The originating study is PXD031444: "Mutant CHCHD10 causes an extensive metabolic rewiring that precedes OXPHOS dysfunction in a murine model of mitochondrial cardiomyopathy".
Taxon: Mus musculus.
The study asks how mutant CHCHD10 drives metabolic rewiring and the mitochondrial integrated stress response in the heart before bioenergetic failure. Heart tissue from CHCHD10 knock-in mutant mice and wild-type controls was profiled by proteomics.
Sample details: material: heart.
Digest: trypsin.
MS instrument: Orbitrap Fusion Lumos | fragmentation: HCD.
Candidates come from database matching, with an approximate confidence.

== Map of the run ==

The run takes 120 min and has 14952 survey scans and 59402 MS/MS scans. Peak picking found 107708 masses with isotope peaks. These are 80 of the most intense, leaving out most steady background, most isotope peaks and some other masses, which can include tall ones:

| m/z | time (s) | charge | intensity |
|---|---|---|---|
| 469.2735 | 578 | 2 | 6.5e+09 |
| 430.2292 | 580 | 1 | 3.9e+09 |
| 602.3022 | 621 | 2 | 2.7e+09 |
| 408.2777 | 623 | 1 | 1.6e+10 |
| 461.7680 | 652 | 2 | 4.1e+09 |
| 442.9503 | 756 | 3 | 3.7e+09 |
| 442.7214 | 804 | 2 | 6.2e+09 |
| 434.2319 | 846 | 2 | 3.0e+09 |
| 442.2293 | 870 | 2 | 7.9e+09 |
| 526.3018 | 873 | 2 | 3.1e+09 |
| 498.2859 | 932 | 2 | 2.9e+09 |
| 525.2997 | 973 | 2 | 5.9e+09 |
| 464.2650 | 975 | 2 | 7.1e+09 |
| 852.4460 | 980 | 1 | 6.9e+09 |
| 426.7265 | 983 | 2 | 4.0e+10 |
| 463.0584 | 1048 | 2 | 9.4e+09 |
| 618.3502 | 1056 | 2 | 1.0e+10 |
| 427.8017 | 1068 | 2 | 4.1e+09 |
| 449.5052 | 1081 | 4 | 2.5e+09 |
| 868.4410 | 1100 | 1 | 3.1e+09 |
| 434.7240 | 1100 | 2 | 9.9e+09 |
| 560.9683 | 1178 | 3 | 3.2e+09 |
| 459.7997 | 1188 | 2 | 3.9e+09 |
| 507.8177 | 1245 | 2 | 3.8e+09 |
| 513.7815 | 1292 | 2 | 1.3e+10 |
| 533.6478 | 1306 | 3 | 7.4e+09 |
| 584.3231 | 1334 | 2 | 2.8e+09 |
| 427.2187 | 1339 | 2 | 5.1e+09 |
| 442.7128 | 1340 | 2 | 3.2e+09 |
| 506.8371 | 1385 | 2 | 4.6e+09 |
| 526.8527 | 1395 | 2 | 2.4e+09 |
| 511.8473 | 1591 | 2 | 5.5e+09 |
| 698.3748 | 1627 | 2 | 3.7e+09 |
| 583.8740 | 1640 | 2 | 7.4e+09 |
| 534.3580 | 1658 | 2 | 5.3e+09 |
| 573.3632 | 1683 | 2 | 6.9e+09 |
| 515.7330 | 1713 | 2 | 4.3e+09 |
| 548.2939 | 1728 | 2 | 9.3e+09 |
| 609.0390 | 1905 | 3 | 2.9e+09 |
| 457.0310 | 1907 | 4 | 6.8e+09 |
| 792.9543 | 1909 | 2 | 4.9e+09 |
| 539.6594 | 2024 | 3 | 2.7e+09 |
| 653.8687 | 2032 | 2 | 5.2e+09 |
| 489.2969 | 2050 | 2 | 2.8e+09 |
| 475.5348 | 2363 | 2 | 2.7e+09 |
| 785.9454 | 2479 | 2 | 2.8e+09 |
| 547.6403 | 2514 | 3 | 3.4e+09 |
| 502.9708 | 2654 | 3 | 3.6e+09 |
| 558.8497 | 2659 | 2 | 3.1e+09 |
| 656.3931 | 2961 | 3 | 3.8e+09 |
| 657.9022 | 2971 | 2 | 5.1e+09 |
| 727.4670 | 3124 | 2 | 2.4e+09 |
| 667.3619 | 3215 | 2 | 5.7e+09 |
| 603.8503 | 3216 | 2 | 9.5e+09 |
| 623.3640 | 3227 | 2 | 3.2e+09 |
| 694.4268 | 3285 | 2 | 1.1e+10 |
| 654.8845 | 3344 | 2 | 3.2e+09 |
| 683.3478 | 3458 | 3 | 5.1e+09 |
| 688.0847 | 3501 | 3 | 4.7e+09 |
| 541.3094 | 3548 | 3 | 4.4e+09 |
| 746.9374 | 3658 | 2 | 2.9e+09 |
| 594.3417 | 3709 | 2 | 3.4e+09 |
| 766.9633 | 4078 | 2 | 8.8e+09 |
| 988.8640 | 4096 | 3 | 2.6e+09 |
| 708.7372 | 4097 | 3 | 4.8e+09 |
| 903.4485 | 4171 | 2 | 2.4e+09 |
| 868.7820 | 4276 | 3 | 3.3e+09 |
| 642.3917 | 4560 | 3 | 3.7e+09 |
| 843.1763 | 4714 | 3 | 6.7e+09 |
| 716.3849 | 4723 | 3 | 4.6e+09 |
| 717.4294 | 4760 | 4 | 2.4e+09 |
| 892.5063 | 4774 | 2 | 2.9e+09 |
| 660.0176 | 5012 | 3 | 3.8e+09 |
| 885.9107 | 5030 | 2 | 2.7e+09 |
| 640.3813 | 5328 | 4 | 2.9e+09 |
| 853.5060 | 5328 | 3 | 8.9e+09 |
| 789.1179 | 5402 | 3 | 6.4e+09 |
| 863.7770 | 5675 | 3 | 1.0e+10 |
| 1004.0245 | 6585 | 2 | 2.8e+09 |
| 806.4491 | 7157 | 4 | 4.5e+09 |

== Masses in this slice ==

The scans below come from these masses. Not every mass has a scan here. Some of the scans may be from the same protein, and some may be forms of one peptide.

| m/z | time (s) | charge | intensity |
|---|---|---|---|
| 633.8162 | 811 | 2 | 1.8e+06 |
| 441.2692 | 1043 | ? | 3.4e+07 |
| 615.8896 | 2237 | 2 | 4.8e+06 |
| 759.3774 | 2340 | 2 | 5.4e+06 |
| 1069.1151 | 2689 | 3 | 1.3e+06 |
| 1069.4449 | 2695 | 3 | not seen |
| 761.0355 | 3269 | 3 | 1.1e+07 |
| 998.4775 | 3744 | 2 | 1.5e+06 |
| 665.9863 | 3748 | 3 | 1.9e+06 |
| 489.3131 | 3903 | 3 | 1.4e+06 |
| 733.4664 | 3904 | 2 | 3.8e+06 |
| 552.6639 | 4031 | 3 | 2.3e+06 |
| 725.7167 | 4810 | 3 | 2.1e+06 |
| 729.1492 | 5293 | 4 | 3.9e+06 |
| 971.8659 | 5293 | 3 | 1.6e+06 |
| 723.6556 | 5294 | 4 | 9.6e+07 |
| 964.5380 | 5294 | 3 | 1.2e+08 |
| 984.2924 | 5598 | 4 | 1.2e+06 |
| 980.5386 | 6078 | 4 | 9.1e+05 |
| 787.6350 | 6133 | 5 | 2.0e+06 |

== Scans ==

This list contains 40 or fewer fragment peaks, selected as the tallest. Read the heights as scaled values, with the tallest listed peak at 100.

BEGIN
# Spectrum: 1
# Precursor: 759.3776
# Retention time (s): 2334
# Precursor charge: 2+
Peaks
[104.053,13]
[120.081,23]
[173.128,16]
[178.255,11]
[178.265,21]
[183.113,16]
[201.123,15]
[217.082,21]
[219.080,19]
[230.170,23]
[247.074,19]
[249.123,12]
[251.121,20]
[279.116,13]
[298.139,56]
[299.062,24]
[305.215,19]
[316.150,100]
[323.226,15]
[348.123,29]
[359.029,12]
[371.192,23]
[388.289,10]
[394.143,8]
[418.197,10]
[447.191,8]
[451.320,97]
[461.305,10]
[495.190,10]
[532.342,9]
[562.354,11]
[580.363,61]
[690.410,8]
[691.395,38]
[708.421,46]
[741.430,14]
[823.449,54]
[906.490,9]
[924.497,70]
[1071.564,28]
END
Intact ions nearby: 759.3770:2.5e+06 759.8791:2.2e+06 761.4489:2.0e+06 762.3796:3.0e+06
Best hit: VTDMFTDQEK(tmtpro) (very high)
Fragment annotation: {"immonium M": 104.05, "immonium F": 120.08, "a(2)": 173.13, "b(2)-H2O": 183.11, "b(2)": 201.12, "int. TD": 217.08, "int. DM-CO": 219.08, "int. DM": 247.07, "int. FT": 249.12, "int. MF-CO": 251.12, "int. MF": 279.12, "b(3)-H2O": 298.14, "cleaved tag": 305.22, "b(3)": 316.15, "int. TDM": 348.12, "int. DMF": 394.14, "b(4)": 447.19, "y(1)": 451.32, "int. TDMF": 495.19, "y(2)-H2O": 562.35, "y(2)": 580.36, "y(3)-H2O": 690.41, "y(3)-NH3": 691.40, "y(3)": 708.42, "y(4)": 823.45, "y(5)-H2O": 906.49, "y(5)": 924.50, "y(6)": 1071.56}

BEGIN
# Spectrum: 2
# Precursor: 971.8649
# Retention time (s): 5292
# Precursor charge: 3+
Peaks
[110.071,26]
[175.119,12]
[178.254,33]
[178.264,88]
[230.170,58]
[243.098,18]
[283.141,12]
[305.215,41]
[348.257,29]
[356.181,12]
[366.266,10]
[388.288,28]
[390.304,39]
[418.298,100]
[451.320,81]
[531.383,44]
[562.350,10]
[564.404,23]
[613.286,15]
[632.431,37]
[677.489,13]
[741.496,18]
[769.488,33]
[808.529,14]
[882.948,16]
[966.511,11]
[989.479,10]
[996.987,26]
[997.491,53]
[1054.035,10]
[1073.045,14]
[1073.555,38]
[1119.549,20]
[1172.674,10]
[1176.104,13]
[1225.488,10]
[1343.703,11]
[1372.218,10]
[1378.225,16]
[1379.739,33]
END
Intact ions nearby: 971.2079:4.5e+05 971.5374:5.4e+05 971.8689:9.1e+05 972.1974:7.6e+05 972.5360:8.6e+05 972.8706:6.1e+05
Best hit: (tmtpro)-IITHPNFNGNTLDNDIMLIK(tmtpro), carrying a sodium ion in place of a proton (+21.982 Da) at an undetermined site (high)
Fragment annotation: {"immonium H": 110.07, "cleaved tag": 305.22, "a(1)": 390.30, "b(1)": 418.30, "y(1)": 451.32, "b(2)": 531.38, "y(2)": 564.40, "b(3)": 632.43, "y(3)": 677.49, "a(4)": 741.50, "b(4)": 769.49, "y(4)": 808.53, "b(15)^2+": 996.99, "b(15)^2+ 13C": 997.49, "y(16)^2+": 1073.05, "y(7)": 1172.67}

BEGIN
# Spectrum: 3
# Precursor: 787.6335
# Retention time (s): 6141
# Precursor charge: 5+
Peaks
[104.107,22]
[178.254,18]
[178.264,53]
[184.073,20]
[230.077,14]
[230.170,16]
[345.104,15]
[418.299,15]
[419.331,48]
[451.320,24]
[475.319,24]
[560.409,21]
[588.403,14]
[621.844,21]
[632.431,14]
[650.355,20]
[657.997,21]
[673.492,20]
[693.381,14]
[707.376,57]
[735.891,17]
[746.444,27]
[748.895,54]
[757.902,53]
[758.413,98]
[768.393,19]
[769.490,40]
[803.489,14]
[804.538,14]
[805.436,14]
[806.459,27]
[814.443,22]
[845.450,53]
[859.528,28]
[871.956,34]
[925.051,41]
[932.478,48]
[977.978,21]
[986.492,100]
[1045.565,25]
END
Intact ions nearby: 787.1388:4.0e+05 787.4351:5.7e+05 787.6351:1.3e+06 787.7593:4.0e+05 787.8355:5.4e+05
Compared with scan 2, this peptide measures about 1020.56 Da heavier. The peaks in common include that scan's b(1), b(3) and b(4).
Best hit: (tmtpro)-IITHPNFNGNTLDNDIM(ox)LIK(tmtpro)LSSPATLNSR (low)
Fragment annotation: {"int. DND": 345.10, "b(1)": 418.30, "b(3)": 632.43, "b(11)-NH3^2+": 748.90, "y(7)": 758.41, "b(4)": 769.49, "b(12)-NH3^2+": 805.44, "y(8)": 845.45, "y(9)": 932.48, "y(10)": 1045.57}

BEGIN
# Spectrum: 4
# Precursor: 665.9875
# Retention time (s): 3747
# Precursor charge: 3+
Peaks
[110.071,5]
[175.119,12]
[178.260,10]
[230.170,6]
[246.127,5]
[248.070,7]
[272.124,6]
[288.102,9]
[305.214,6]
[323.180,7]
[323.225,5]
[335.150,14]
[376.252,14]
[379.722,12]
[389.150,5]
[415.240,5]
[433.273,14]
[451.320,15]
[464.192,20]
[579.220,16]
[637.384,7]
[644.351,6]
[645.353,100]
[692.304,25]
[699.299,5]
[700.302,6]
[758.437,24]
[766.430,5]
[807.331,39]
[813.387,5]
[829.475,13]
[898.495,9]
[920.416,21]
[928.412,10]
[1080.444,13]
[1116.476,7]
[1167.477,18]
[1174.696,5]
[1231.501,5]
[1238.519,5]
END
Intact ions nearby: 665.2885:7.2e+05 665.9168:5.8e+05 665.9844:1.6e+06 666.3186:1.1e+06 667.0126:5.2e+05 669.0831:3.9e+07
Best hit: (tmtpro)-AGPDLASC(cam)LDIDEC(cam)R (very high)
Fragment annotation: {"y(1)": 175.12, "int. SC(cam)": 248.07, "cleaved tag": 305.21, "y(2)": 335.15, "b(1)": 376.25, "int. C(cam)LD": 389.15, "b(2)": 433.27, "y(3)": 464.19, "y(4)": 579.22, "b(4)": 645.35, "y(5)": 692.30, "b(5)": 758.44, "y(6)": 807.33, "b(6)": 829.48, "b(7)-H2O": 898.50, "y(7)": 920.42, "y(8)": 1080.44, "y(9)": 1167.48, "y(10)": 1238.52}

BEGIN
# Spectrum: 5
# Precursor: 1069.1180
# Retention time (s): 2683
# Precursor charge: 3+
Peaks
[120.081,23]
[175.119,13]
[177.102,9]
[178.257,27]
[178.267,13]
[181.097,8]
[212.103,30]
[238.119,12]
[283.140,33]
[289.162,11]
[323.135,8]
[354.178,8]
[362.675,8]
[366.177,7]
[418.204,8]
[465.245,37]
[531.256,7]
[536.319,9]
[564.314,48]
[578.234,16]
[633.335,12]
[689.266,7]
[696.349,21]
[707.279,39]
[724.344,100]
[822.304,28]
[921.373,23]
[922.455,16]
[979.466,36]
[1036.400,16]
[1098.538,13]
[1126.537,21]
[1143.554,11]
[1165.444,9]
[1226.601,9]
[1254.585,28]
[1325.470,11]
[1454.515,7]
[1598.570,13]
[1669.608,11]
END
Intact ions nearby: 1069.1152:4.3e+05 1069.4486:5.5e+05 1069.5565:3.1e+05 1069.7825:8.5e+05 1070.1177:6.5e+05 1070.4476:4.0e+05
Best hit: (tmtpro)-C(cam)VC(cam)PTGFQPNAAGSEC(cam)EDVDEC(cam)ENR (very high)
Fragment annotation: {"immonium F": 120.08, "y(1)": 175.12, "int. PN": 212.10, "int. PNA": 283.14, "y(2)": 289.16, "int. PNAA": 354.18, "y(3)": 418.20, "b(1)": 465.25, "int. PTGFQ": 531.26, "a(2)": 536.32, "b(2)": 564.31, "y(4)": 578.23, "y(5)-H2O": 689.27, "a(3)": 696.35, "y(5)": 707.28, "b(3)": 724.34, "y(6)": 822.30, "y(7)": 921.37, "b(6)": 979.47, "y(8)": 1036.40, "a(7)": 1098.54, "b(7)": 1126.54, "y(9)": 1165.44, "a(8)": 1226.60, "b(8)": 1254.59, "y(10)": 1325.47, "y(11)": 1454.52, "y(13)": 1598.57, "y(14)": 1669.61}

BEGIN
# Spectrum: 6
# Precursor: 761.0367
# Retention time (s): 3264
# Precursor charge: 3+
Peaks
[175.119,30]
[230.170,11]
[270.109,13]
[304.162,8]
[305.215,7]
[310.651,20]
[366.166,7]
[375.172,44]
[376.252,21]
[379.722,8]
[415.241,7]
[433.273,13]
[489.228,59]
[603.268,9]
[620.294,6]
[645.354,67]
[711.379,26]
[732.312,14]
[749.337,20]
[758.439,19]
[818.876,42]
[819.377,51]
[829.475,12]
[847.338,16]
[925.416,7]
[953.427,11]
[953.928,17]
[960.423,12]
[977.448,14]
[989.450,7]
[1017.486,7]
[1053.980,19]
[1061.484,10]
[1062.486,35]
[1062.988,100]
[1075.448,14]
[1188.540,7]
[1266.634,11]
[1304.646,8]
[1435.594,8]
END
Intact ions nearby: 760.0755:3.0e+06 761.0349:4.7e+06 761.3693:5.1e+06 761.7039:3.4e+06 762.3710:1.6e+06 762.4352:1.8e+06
Against scan 4, this peptide measures about 285.15 Da heavier. Shared peaks include scan 4's b(1), b(2), b(4), b(5), b(6) and y(1). Moved by the same mass: that scan's y(2) to 620.29 (y(4) here), y(3) to 749.34 (y(5) here), y(5) to 977.45 (y(7) here).
Best hit: (tmtpro)-AGPDLASC(cam)LDIDEC(cam)RER (very high)
Fragment annotation: {"y(1)": 175.12, "int. GPD": 270.11, "y(2)": 304.16, "cleaved tag": 305.22, "y(4)^2+": 310.65, "y(5)-H2O^2+": 366.17, "y(5)^2+": 375.17, "b(1)": 376.25, "b(2)": 433.27, "y(7)^2+": 489.23, "y(4)-NH3": 603.27, "y(4)": 620.29, "b(4)": 645.35, "y(5)-NH3": 732.31, "y(5)": 749.34, "b(5)": 758.44, "y(13)^2+": 818.88, "y(13)^2+ 13C": 819.38, "b(6)": 829.48, "y(6)-NH3": 847.34, "y(16)^2+": 953.43, "y(16)^2+ 13C": 953.93, "y(7)-NH3": 960.42, "y(7)": 977.45, "y(8)-NH3": 1075.45, "y(9)-NH3": 1188.54, "b(10)": 1304.65, "y(11)-NH3": 1435.59}

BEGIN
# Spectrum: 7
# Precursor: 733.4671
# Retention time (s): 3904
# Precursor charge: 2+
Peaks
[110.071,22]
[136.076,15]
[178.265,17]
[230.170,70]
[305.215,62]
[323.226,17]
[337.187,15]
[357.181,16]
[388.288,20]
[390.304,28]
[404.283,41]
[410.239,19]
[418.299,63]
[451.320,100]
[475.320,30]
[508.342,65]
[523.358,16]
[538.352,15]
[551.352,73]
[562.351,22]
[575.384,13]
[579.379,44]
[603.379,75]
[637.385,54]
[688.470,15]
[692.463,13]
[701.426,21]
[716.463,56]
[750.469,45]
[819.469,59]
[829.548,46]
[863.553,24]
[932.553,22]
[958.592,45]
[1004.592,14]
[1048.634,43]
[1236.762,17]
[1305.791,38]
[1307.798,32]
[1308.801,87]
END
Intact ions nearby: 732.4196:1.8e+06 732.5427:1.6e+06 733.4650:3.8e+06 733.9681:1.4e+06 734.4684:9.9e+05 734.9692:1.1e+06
Best hit: (tmtpro)-LGQIIEGK(tmtpro) (very high)
Fragment annotation: {"cleaved tag": 305.22, "a(1)": 390.30, "b(1)": 418.30, "y(1)": 451.32, "b(2)": 475.32, "y(2)": 508.34, "a(3)": 575.38, "b(3)": 603.38, "y(3)": 637.39, "a(4)": 688.47, "b(4)": 716.46, "y(4)": 750.47, "b(5)": 829.55, "y(5)": 863.55, "b(6)": 958.59, "y(7)": 1048.63}

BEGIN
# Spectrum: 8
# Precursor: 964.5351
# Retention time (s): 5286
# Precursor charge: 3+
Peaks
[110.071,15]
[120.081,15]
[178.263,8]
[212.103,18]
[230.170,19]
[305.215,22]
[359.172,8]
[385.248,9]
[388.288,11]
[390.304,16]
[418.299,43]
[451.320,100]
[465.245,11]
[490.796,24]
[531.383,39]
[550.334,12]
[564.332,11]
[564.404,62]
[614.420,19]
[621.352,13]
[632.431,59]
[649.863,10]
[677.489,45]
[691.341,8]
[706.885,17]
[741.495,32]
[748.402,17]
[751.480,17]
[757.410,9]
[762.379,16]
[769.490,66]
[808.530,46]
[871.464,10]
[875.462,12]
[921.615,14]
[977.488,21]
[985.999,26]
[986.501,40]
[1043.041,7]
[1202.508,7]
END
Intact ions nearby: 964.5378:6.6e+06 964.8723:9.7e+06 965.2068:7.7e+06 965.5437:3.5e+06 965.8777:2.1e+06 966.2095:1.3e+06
Compared with scan 2, the neutral mass is about 21.99 Da lighter. Recurring here: that scan's b(1), b(2), b(3), b(4), y(1), y(2), y(3) and y(4). Shifted by that mass, divided by the ion's charge: that scan's b(15)^2+ to 986.00.
Best hit: (tmtpro)-IITHPNFNGNTLDNDIMLIK(tmtpro) (very high)
Fragment annotation: {"immonium H": 110.07, "immonium F": 120.08, "int. PN": 212.10, "cleaved tag": 305.22, "int. PNF": 359.17, "b(4)^2+": 385.25, "a(1)": 390.30, "b(1)": 418.30, "y(1)": 451.32, "b(6)^2+": 490.80, "b(2)": 531.38, "b(7)^2+": 564.33, "y(2)": 564.40, "b(3)-H2O": 614.42, "b(8)^2+": 621.35, "b(3)": 632.43, "b(9)^2+": 649.86, "y(3)": 677.49, "b(10)^2+": 706.89, "a(4)": 741.50, "b(11)-H2O^2+": 748.40, "b(4)-H2O": 751.48, "b(11)^2+": 757.41, "b(4)": 769.49, "y(4)": 808.53, "b(13)^2+": 871.46, "y(5)": 921.62, "b(15)-NH3^2+": 977.49, "b(15)^2+": 986.00, "b(15)^2+ 13C": 986.50}

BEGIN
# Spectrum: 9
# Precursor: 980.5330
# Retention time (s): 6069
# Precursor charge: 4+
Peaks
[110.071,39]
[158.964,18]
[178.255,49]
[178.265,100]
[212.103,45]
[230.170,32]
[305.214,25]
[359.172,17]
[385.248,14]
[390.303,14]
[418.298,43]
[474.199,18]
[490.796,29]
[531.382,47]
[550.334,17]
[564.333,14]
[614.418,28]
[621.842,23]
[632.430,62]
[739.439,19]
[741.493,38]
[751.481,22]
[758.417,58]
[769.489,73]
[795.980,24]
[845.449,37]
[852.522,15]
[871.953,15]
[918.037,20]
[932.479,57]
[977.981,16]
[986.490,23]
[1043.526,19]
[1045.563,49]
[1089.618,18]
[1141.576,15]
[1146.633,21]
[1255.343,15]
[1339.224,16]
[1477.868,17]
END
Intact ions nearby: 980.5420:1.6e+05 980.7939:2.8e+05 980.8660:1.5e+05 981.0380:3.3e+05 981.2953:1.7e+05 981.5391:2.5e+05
Against scan 8, the neutral mass is about 1027.52 Da heavier. Shared peaks include that scan's b(1), b(2), b(3), b(4), b(4)^2+, b(6)^2+ and b(7)^2+.
Best hit: (tmtpro)-IITHPNFN(deam)GNTLDNDIMLIK(tmtpro)LSSPATLNSR (very high)
Fragment annotation: {"immonium H": 110.07, "int. PN": 212.10, "cleaved tag": 305.21, "y(3)-NH3": 359.17, "b(4)^2+": 385.25, "a(1)": 390.30, "b(1)": 418.30, "int. PNFN(deam)": 474.20, "b(6)^2+": 490.80, "b(2)": 531.38, "b(7)^2+": 564.33, "b(3)-H2O": 614.42, "b(8)^2+": 621.84, "b(3)": 632.43, "y(11)^2+": 739.44, "a(4)": 741.49, "b(4)-H2O": 751.48, "y(7)": 758.42, "b(4)": 769.49, "y(12)^2+": 795.98, "y(8)": 845.45, "y(13)^2+": 852.52, "b(13)^2+": 871.95, "y(14)^2+": 918.04, "y(9)": 932.48, "b(15)-NH3^2+": 977.98, "b(15)^2+": 986.49, "y(10)": 1045.56, "y(18)^2+": 1146.63, "y(22)^2+": 1339.22, "y(11)": 1477.87}

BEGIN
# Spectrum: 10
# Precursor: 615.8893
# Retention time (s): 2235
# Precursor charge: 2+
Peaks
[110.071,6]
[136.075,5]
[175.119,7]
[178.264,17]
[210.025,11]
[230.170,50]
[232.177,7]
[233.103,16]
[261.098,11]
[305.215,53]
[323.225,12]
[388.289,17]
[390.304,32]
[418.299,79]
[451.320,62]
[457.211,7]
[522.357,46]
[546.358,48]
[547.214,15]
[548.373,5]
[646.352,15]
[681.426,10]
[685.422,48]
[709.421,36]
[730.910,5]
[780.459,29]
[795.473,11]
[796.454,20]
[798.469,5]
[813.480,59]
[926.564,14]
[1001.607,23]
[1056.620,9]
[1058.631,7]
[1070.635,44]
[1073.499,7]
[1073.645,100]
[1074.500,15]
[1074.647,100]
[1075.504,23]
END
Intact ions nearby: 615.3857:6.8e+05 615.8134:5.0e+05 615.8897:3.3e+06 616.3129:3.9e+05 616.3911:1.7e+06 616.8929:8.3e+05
Best hit: not identified

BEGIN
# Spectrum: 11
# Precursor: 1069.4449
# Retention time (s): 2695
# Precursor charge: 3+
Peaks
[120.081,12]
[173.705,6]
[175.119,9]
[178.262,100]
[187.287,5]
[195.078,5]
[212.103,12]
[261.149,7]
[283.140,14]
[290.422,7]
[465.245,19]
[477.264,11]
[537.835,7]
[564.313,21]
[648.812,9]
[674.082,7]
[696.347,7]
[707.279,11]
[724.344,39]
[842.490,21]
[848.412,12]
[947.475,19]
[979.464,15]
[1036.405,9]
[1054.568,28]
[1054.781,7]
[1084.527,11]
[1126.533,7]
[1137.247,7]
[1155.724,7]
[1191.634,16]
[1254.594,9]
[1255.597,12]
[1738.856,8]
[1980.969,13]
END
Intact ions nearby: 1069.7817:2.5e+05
Best hit: (tmtpro)-C(cam)VC(cam)PTGFQPN(deam)AAGSEC(cam)EDVDEC(cam)ENR (low); else (tmtpro)-C(cam)VC(cam)PTGFQPNAAGSEC(cam)EDVDEC(cam)ENR picked at isotope +1 (very low); else (tmtpro)-C(cam)VC(cam)PTGFQ(deam)PNAAGSEC(cam)EDVDEC(cam)ENR (very low)
Fragment annotation under the best match: {"immonium F": 120.08, "y(1)": 175.12, "b(1)": 465.25, "b(2)": 564.31, "a(3)": 696.35, "y(5)": 707.28, "b(3)": 724.34, "b(6)": 979.46, "y(8)": 1036.41, "b(7)": 1126.53, "b(8)": 1254.59, "b(8) 13C": 1255.60}

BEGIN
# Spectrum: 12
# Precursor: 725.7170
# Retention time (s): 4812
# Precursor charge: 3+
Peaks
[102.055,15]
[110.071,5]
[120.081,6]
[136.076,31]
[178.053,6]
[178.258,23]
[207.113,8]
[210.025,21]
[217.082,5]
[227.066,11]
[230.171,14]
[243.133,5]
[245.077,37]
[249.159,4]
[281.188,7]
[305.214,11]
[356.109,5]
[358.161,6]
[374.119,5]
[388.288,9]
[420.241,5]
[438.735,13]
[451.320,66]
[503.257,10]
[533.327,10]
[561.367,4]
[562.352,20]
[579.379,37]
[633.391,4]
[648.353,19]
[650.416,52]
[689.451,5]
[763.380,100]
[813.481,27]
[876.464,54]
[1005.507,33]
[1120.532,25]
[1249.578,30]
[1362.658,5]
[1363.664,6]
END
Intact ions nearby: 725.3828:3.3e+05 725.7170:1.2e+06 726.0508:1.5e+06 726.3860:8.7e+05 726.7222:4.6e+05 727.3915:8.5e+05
Best hit: not identified

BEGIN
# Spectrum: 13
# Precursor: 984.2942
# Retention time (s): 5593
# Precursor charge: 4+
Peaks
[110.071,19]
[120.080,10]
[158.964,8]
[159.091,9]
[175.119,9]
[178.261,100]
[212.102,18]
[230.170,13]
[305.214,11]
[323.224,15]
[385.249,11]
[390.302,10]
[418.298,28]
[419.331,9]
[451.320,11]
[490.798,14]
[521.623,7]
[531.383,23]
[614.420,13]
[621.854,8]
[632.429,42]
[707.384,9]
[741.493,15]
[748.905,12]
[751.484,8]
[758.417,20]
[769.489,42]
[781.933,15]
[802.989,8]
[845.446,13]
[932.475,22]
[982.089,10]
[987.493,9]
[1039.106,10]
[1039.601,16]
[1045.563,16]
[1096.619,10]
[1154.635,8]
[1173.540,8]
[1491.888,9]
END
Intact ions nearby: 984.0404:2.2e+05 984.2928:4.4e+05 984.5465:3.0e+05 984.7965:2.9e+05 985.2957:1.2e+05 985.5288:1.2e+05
Compared with scan 9, the neutral mass is about 15.04 Da heavier. The peaks in common include scan 9's b(3), b(4), b(4)^2+, b(6)^2+, y(7), y(8), y(9) and y(10).
Best hit: (tmtpro)-IITHPNFNGNTLDNDIM(ox)LIK(tmtpro)LSSPATLNSR (high)
Fragment annotation: {"immonium H": 110.07, "immonium F": 120.08, "y(1)": 175.12, "int. PN": 212.10, "cleaved tag": 305.21, "b(4)^2+": 385.25, "a(1)": 390.30, "b(1)": 418.30, "b(6)^2+": 490.80, "b(2)": 531.38, "b(3)-H2O": 614.42, "b(3)": 632.43, "a(4)": 741.49, "b(4)-H2O": 751.48, "y(7)": 758.42, "b(4)": 769.49, "y(8)": 845.45, "y(9)": 932.48, "y(10)": 1045.56, "y(18)^2+": 1154.64}

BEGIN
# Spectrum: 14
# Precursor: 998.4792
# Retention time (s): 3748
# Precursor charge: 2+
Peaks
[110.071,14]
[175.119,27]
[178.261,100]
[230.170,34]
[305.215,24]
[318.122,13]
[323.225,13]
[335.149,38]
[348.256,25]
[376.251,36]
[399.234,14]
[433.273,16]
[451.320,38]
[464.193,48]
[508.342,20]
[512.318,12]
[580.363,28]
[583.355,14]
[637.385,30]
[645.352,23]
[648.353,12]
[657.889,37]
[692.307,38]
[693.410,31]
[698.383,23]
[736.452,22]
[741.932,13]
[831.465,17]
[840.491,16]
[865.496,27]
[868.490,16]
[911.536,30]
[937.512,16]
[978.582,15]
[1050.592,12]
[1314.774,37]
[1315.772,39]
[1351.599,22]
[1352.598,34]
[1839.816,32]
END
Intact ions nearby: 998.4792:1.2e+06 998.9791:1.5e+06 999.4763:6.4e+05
Same neutral mass as scan 4, in a different charge state and at about the same time. Recurring here: that scan's b(1), b(2), b(4), y(1), y(2), y(3) and y(5).
Best hit: (tmtpro)-AGPDLASC(cam)LDIDEC(cam)R (very high)
Fragment annotation: {"y(1)": 175.12, "cleaved tag": 305.22, "y(2)-NH3": 318.12, "y(2)": 335.15, "a(1)": 348.26, "b(1)": 376.25, "b(2)": 433.27, "y(3)": 464.19, "b(3)-H2O": 512.32, "b(4)": 645.35, "y(5)": 692.31, "y(11)": 1351.60, "y(11) 13C": 1352.60}

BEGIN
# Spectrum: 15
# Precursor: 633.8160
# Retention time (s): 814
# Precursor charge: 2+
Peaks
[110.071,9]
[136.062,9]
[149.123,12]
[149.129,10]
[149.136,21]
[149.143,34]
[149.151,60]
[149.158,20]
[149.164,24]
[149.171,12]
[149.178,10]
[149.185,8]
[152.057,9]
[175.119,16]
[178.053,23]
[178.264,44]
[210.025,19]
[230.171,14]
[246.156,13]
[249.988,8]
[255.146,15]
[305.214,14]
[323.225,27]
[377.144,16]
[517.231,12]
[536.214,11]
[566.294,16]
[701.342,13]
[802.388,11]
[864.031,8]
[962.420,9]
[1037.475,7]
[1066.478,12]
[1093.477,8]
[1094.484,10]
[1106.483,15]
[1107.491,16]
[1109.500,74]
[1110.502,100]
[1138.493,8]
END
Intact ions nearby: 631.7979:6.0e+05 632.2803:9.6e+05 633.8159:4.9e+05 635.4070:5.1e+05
Best hit: (tmtpro)-C(cam)TPTC(cam)APR (high)
Fragment annotation: {"y(1)": 175.12, "y(2)-NH3": 255.15, "cleaved tag": 305.21, "b(2)": 566.29, "y(6)": 701.34, "y(7)": 802.39}

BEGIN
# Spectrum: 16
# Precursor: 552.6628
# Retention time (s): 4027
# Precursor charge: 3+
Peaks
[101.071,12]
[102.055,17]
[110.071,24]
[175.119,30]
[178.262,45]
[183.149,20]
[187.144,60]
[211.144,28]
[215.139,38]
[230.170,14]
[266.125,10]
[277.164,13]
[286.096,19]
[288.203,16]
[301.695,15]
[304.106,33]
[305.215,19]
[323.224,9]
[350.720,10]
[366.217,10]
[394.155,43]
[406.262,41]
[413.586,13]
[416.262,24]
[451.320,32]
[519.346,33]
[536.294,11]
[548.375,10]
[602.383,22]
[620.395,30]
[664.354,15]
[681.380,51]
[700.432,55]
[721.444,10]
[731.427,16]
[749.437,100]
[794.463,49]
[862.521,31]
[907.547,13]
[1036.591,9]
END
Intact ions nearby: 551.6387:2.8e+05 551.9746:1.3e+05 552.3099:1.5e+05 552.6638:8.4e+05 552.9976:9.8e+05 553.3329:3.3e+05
Best hit: (tmtpro)-TLTEILQHQIR (very high)
Fragment annotation: {"immonium Q": 101.07, "immonium E": 102.06, "immonium H": 110.07, "y(1)": 175.12, "int. LT-CO": 187.14, "int. LT": 215.14, "int. QH": 266.13, "y(4)^2+": 277.16, "y(2)": 288.20, "cleaved tag": 305.22, "b(1)": 406.26, "y(3)": 416.26, "b(2)": 519.35, "y(4)-NH3": 536.29, "b(3)-H2O": 602.38, "b(3)": 620.40, "y(5)-NH3": 664.35, "y(5)": 681.38, "a(4)": 721.44, "b(4)-H2O": 731.43, "b(4)": 749.44, "y(6)": 794.46, "b(5)": 862.52, "y(7)": 907.55, "y(8)": 1036.59}

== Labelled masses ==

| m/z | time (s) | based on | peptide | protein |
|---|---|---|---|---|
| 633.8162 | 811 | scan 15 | (tmtpro)-C(cam)TPTC(cam)APR | a variant or close relative of Ltbp4 |
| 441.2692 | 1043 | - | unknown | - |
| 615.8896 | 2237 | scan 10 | unknown | - |
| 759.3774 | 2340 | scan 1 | VTDMFTDQEK(tmtpro) | Ccdc90b |
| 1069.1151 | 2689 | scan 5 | (tmtpro)-C(cam)VC(cam)PTGFQPNAAGSEC(cam)EDVDEC(cam)ENR | Ltbp4 |
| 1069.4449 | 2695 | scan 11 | (tmtpro)-C(cam)VC(cam)PTGFQPN(deam)AAGSEC(cam)EDVDEC(cam)ENR (uncertain) | Ltbp4 |
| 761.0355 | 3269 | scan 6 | (tmtpro)-AGPDLASC(cam)LDIDEC(cam)RER | Ltbp4 |
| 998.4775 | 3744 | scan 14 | (tmtpro)-AGPDLASC(cam)LDIDEC(cam)R | Ltbp4 |
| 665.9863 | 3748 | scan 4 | (tmtpro)-AGPDLASC(cam)LDIDEC(cam)R | Ltbp4 |
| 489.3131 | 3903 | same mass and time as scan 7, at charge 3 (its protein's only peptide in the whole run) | (tmtpro)-LGQIIEGK(tmtpro) | Zpr1 (rests on one peptide) |
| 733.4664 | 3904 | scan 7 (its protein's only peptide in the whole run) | (tmtpro)-LGQIIEGK(tmtpro) | Zpr1 (rests on one peptide) |
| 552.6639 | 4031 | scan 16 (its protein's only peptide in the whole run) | (tmtpro)-TLTEILQHQIR | Nat2 (or a close relative) (rests on one peptide) |
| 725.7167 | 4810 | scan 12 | unknown | - |
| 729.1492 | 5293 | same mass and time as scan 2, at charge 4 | (tmtpro)-IITHPNFNGNTLDNDIMLIK(tmtpro) and a sodium ion in place of a proton (+21.982 Da), position not fixed by the fragments | Trypsin (P00761) of Sus scrofa, a contaminant |
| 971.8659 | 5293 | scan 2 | (tmtpro)-IITHPNFNGNTLDNDIMLIK(tmtpro) with a sodium ion in place of a proton (+21.982 Da) (unlocalised) | Trypsin (P00761) of Sus scrofa, a contaminant |
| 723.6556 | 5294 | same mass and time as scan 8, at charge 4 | (tmtpro)-IITHPNFNGNTLDNDIMLIK(tmtpro) | Trypsin (P00761) of Sus scrofa, a contaminant |
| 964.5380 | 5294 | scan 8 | (tmtpro)-IITHPNFNGNTLDNDIMLIK(tmtpro) | Trypsin (P00761) of Sus scrofa, a contaminant |
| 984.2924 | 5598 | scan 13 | (tmtpro)-IITHPNFNGNTLDNDIM(ox)LIK(tmtpro)LSSPATLNSR | Trypsin (P00761) of Sus scrofa, a contaminant |
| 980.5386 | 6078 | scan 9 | (tmtpro)-IITHPNFN(deam)GNTLDNDIMLIK(tmtpro)LSSPATLNSR | Trypsin (P00761) of Sus scrofa, a contaminant |
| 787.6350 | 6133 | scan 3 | (tmtpro)-IITHPNFNGNTLDNDIM(ox)LIK(tmtpro)LSSPATLNSR (uncertain) | Trypsin (P00761) of Sus scrofa, a contaminant, if the peptide is right |

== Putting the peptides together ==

- Scans 2, 8, 9 and 13: 2 peptides of Trypsin (P00761, Sus scrofa), a common contaminant. These scans cover residues 78-107 of its 231 residues. Scan 3 may belong here too.
- Scans 4, 5, 6, 11, 14 and 15: 4 peptides of Latent-transforming growth factor beta-binding protein 4 (Ltbp4, Q8K4G1) or of its close relatives.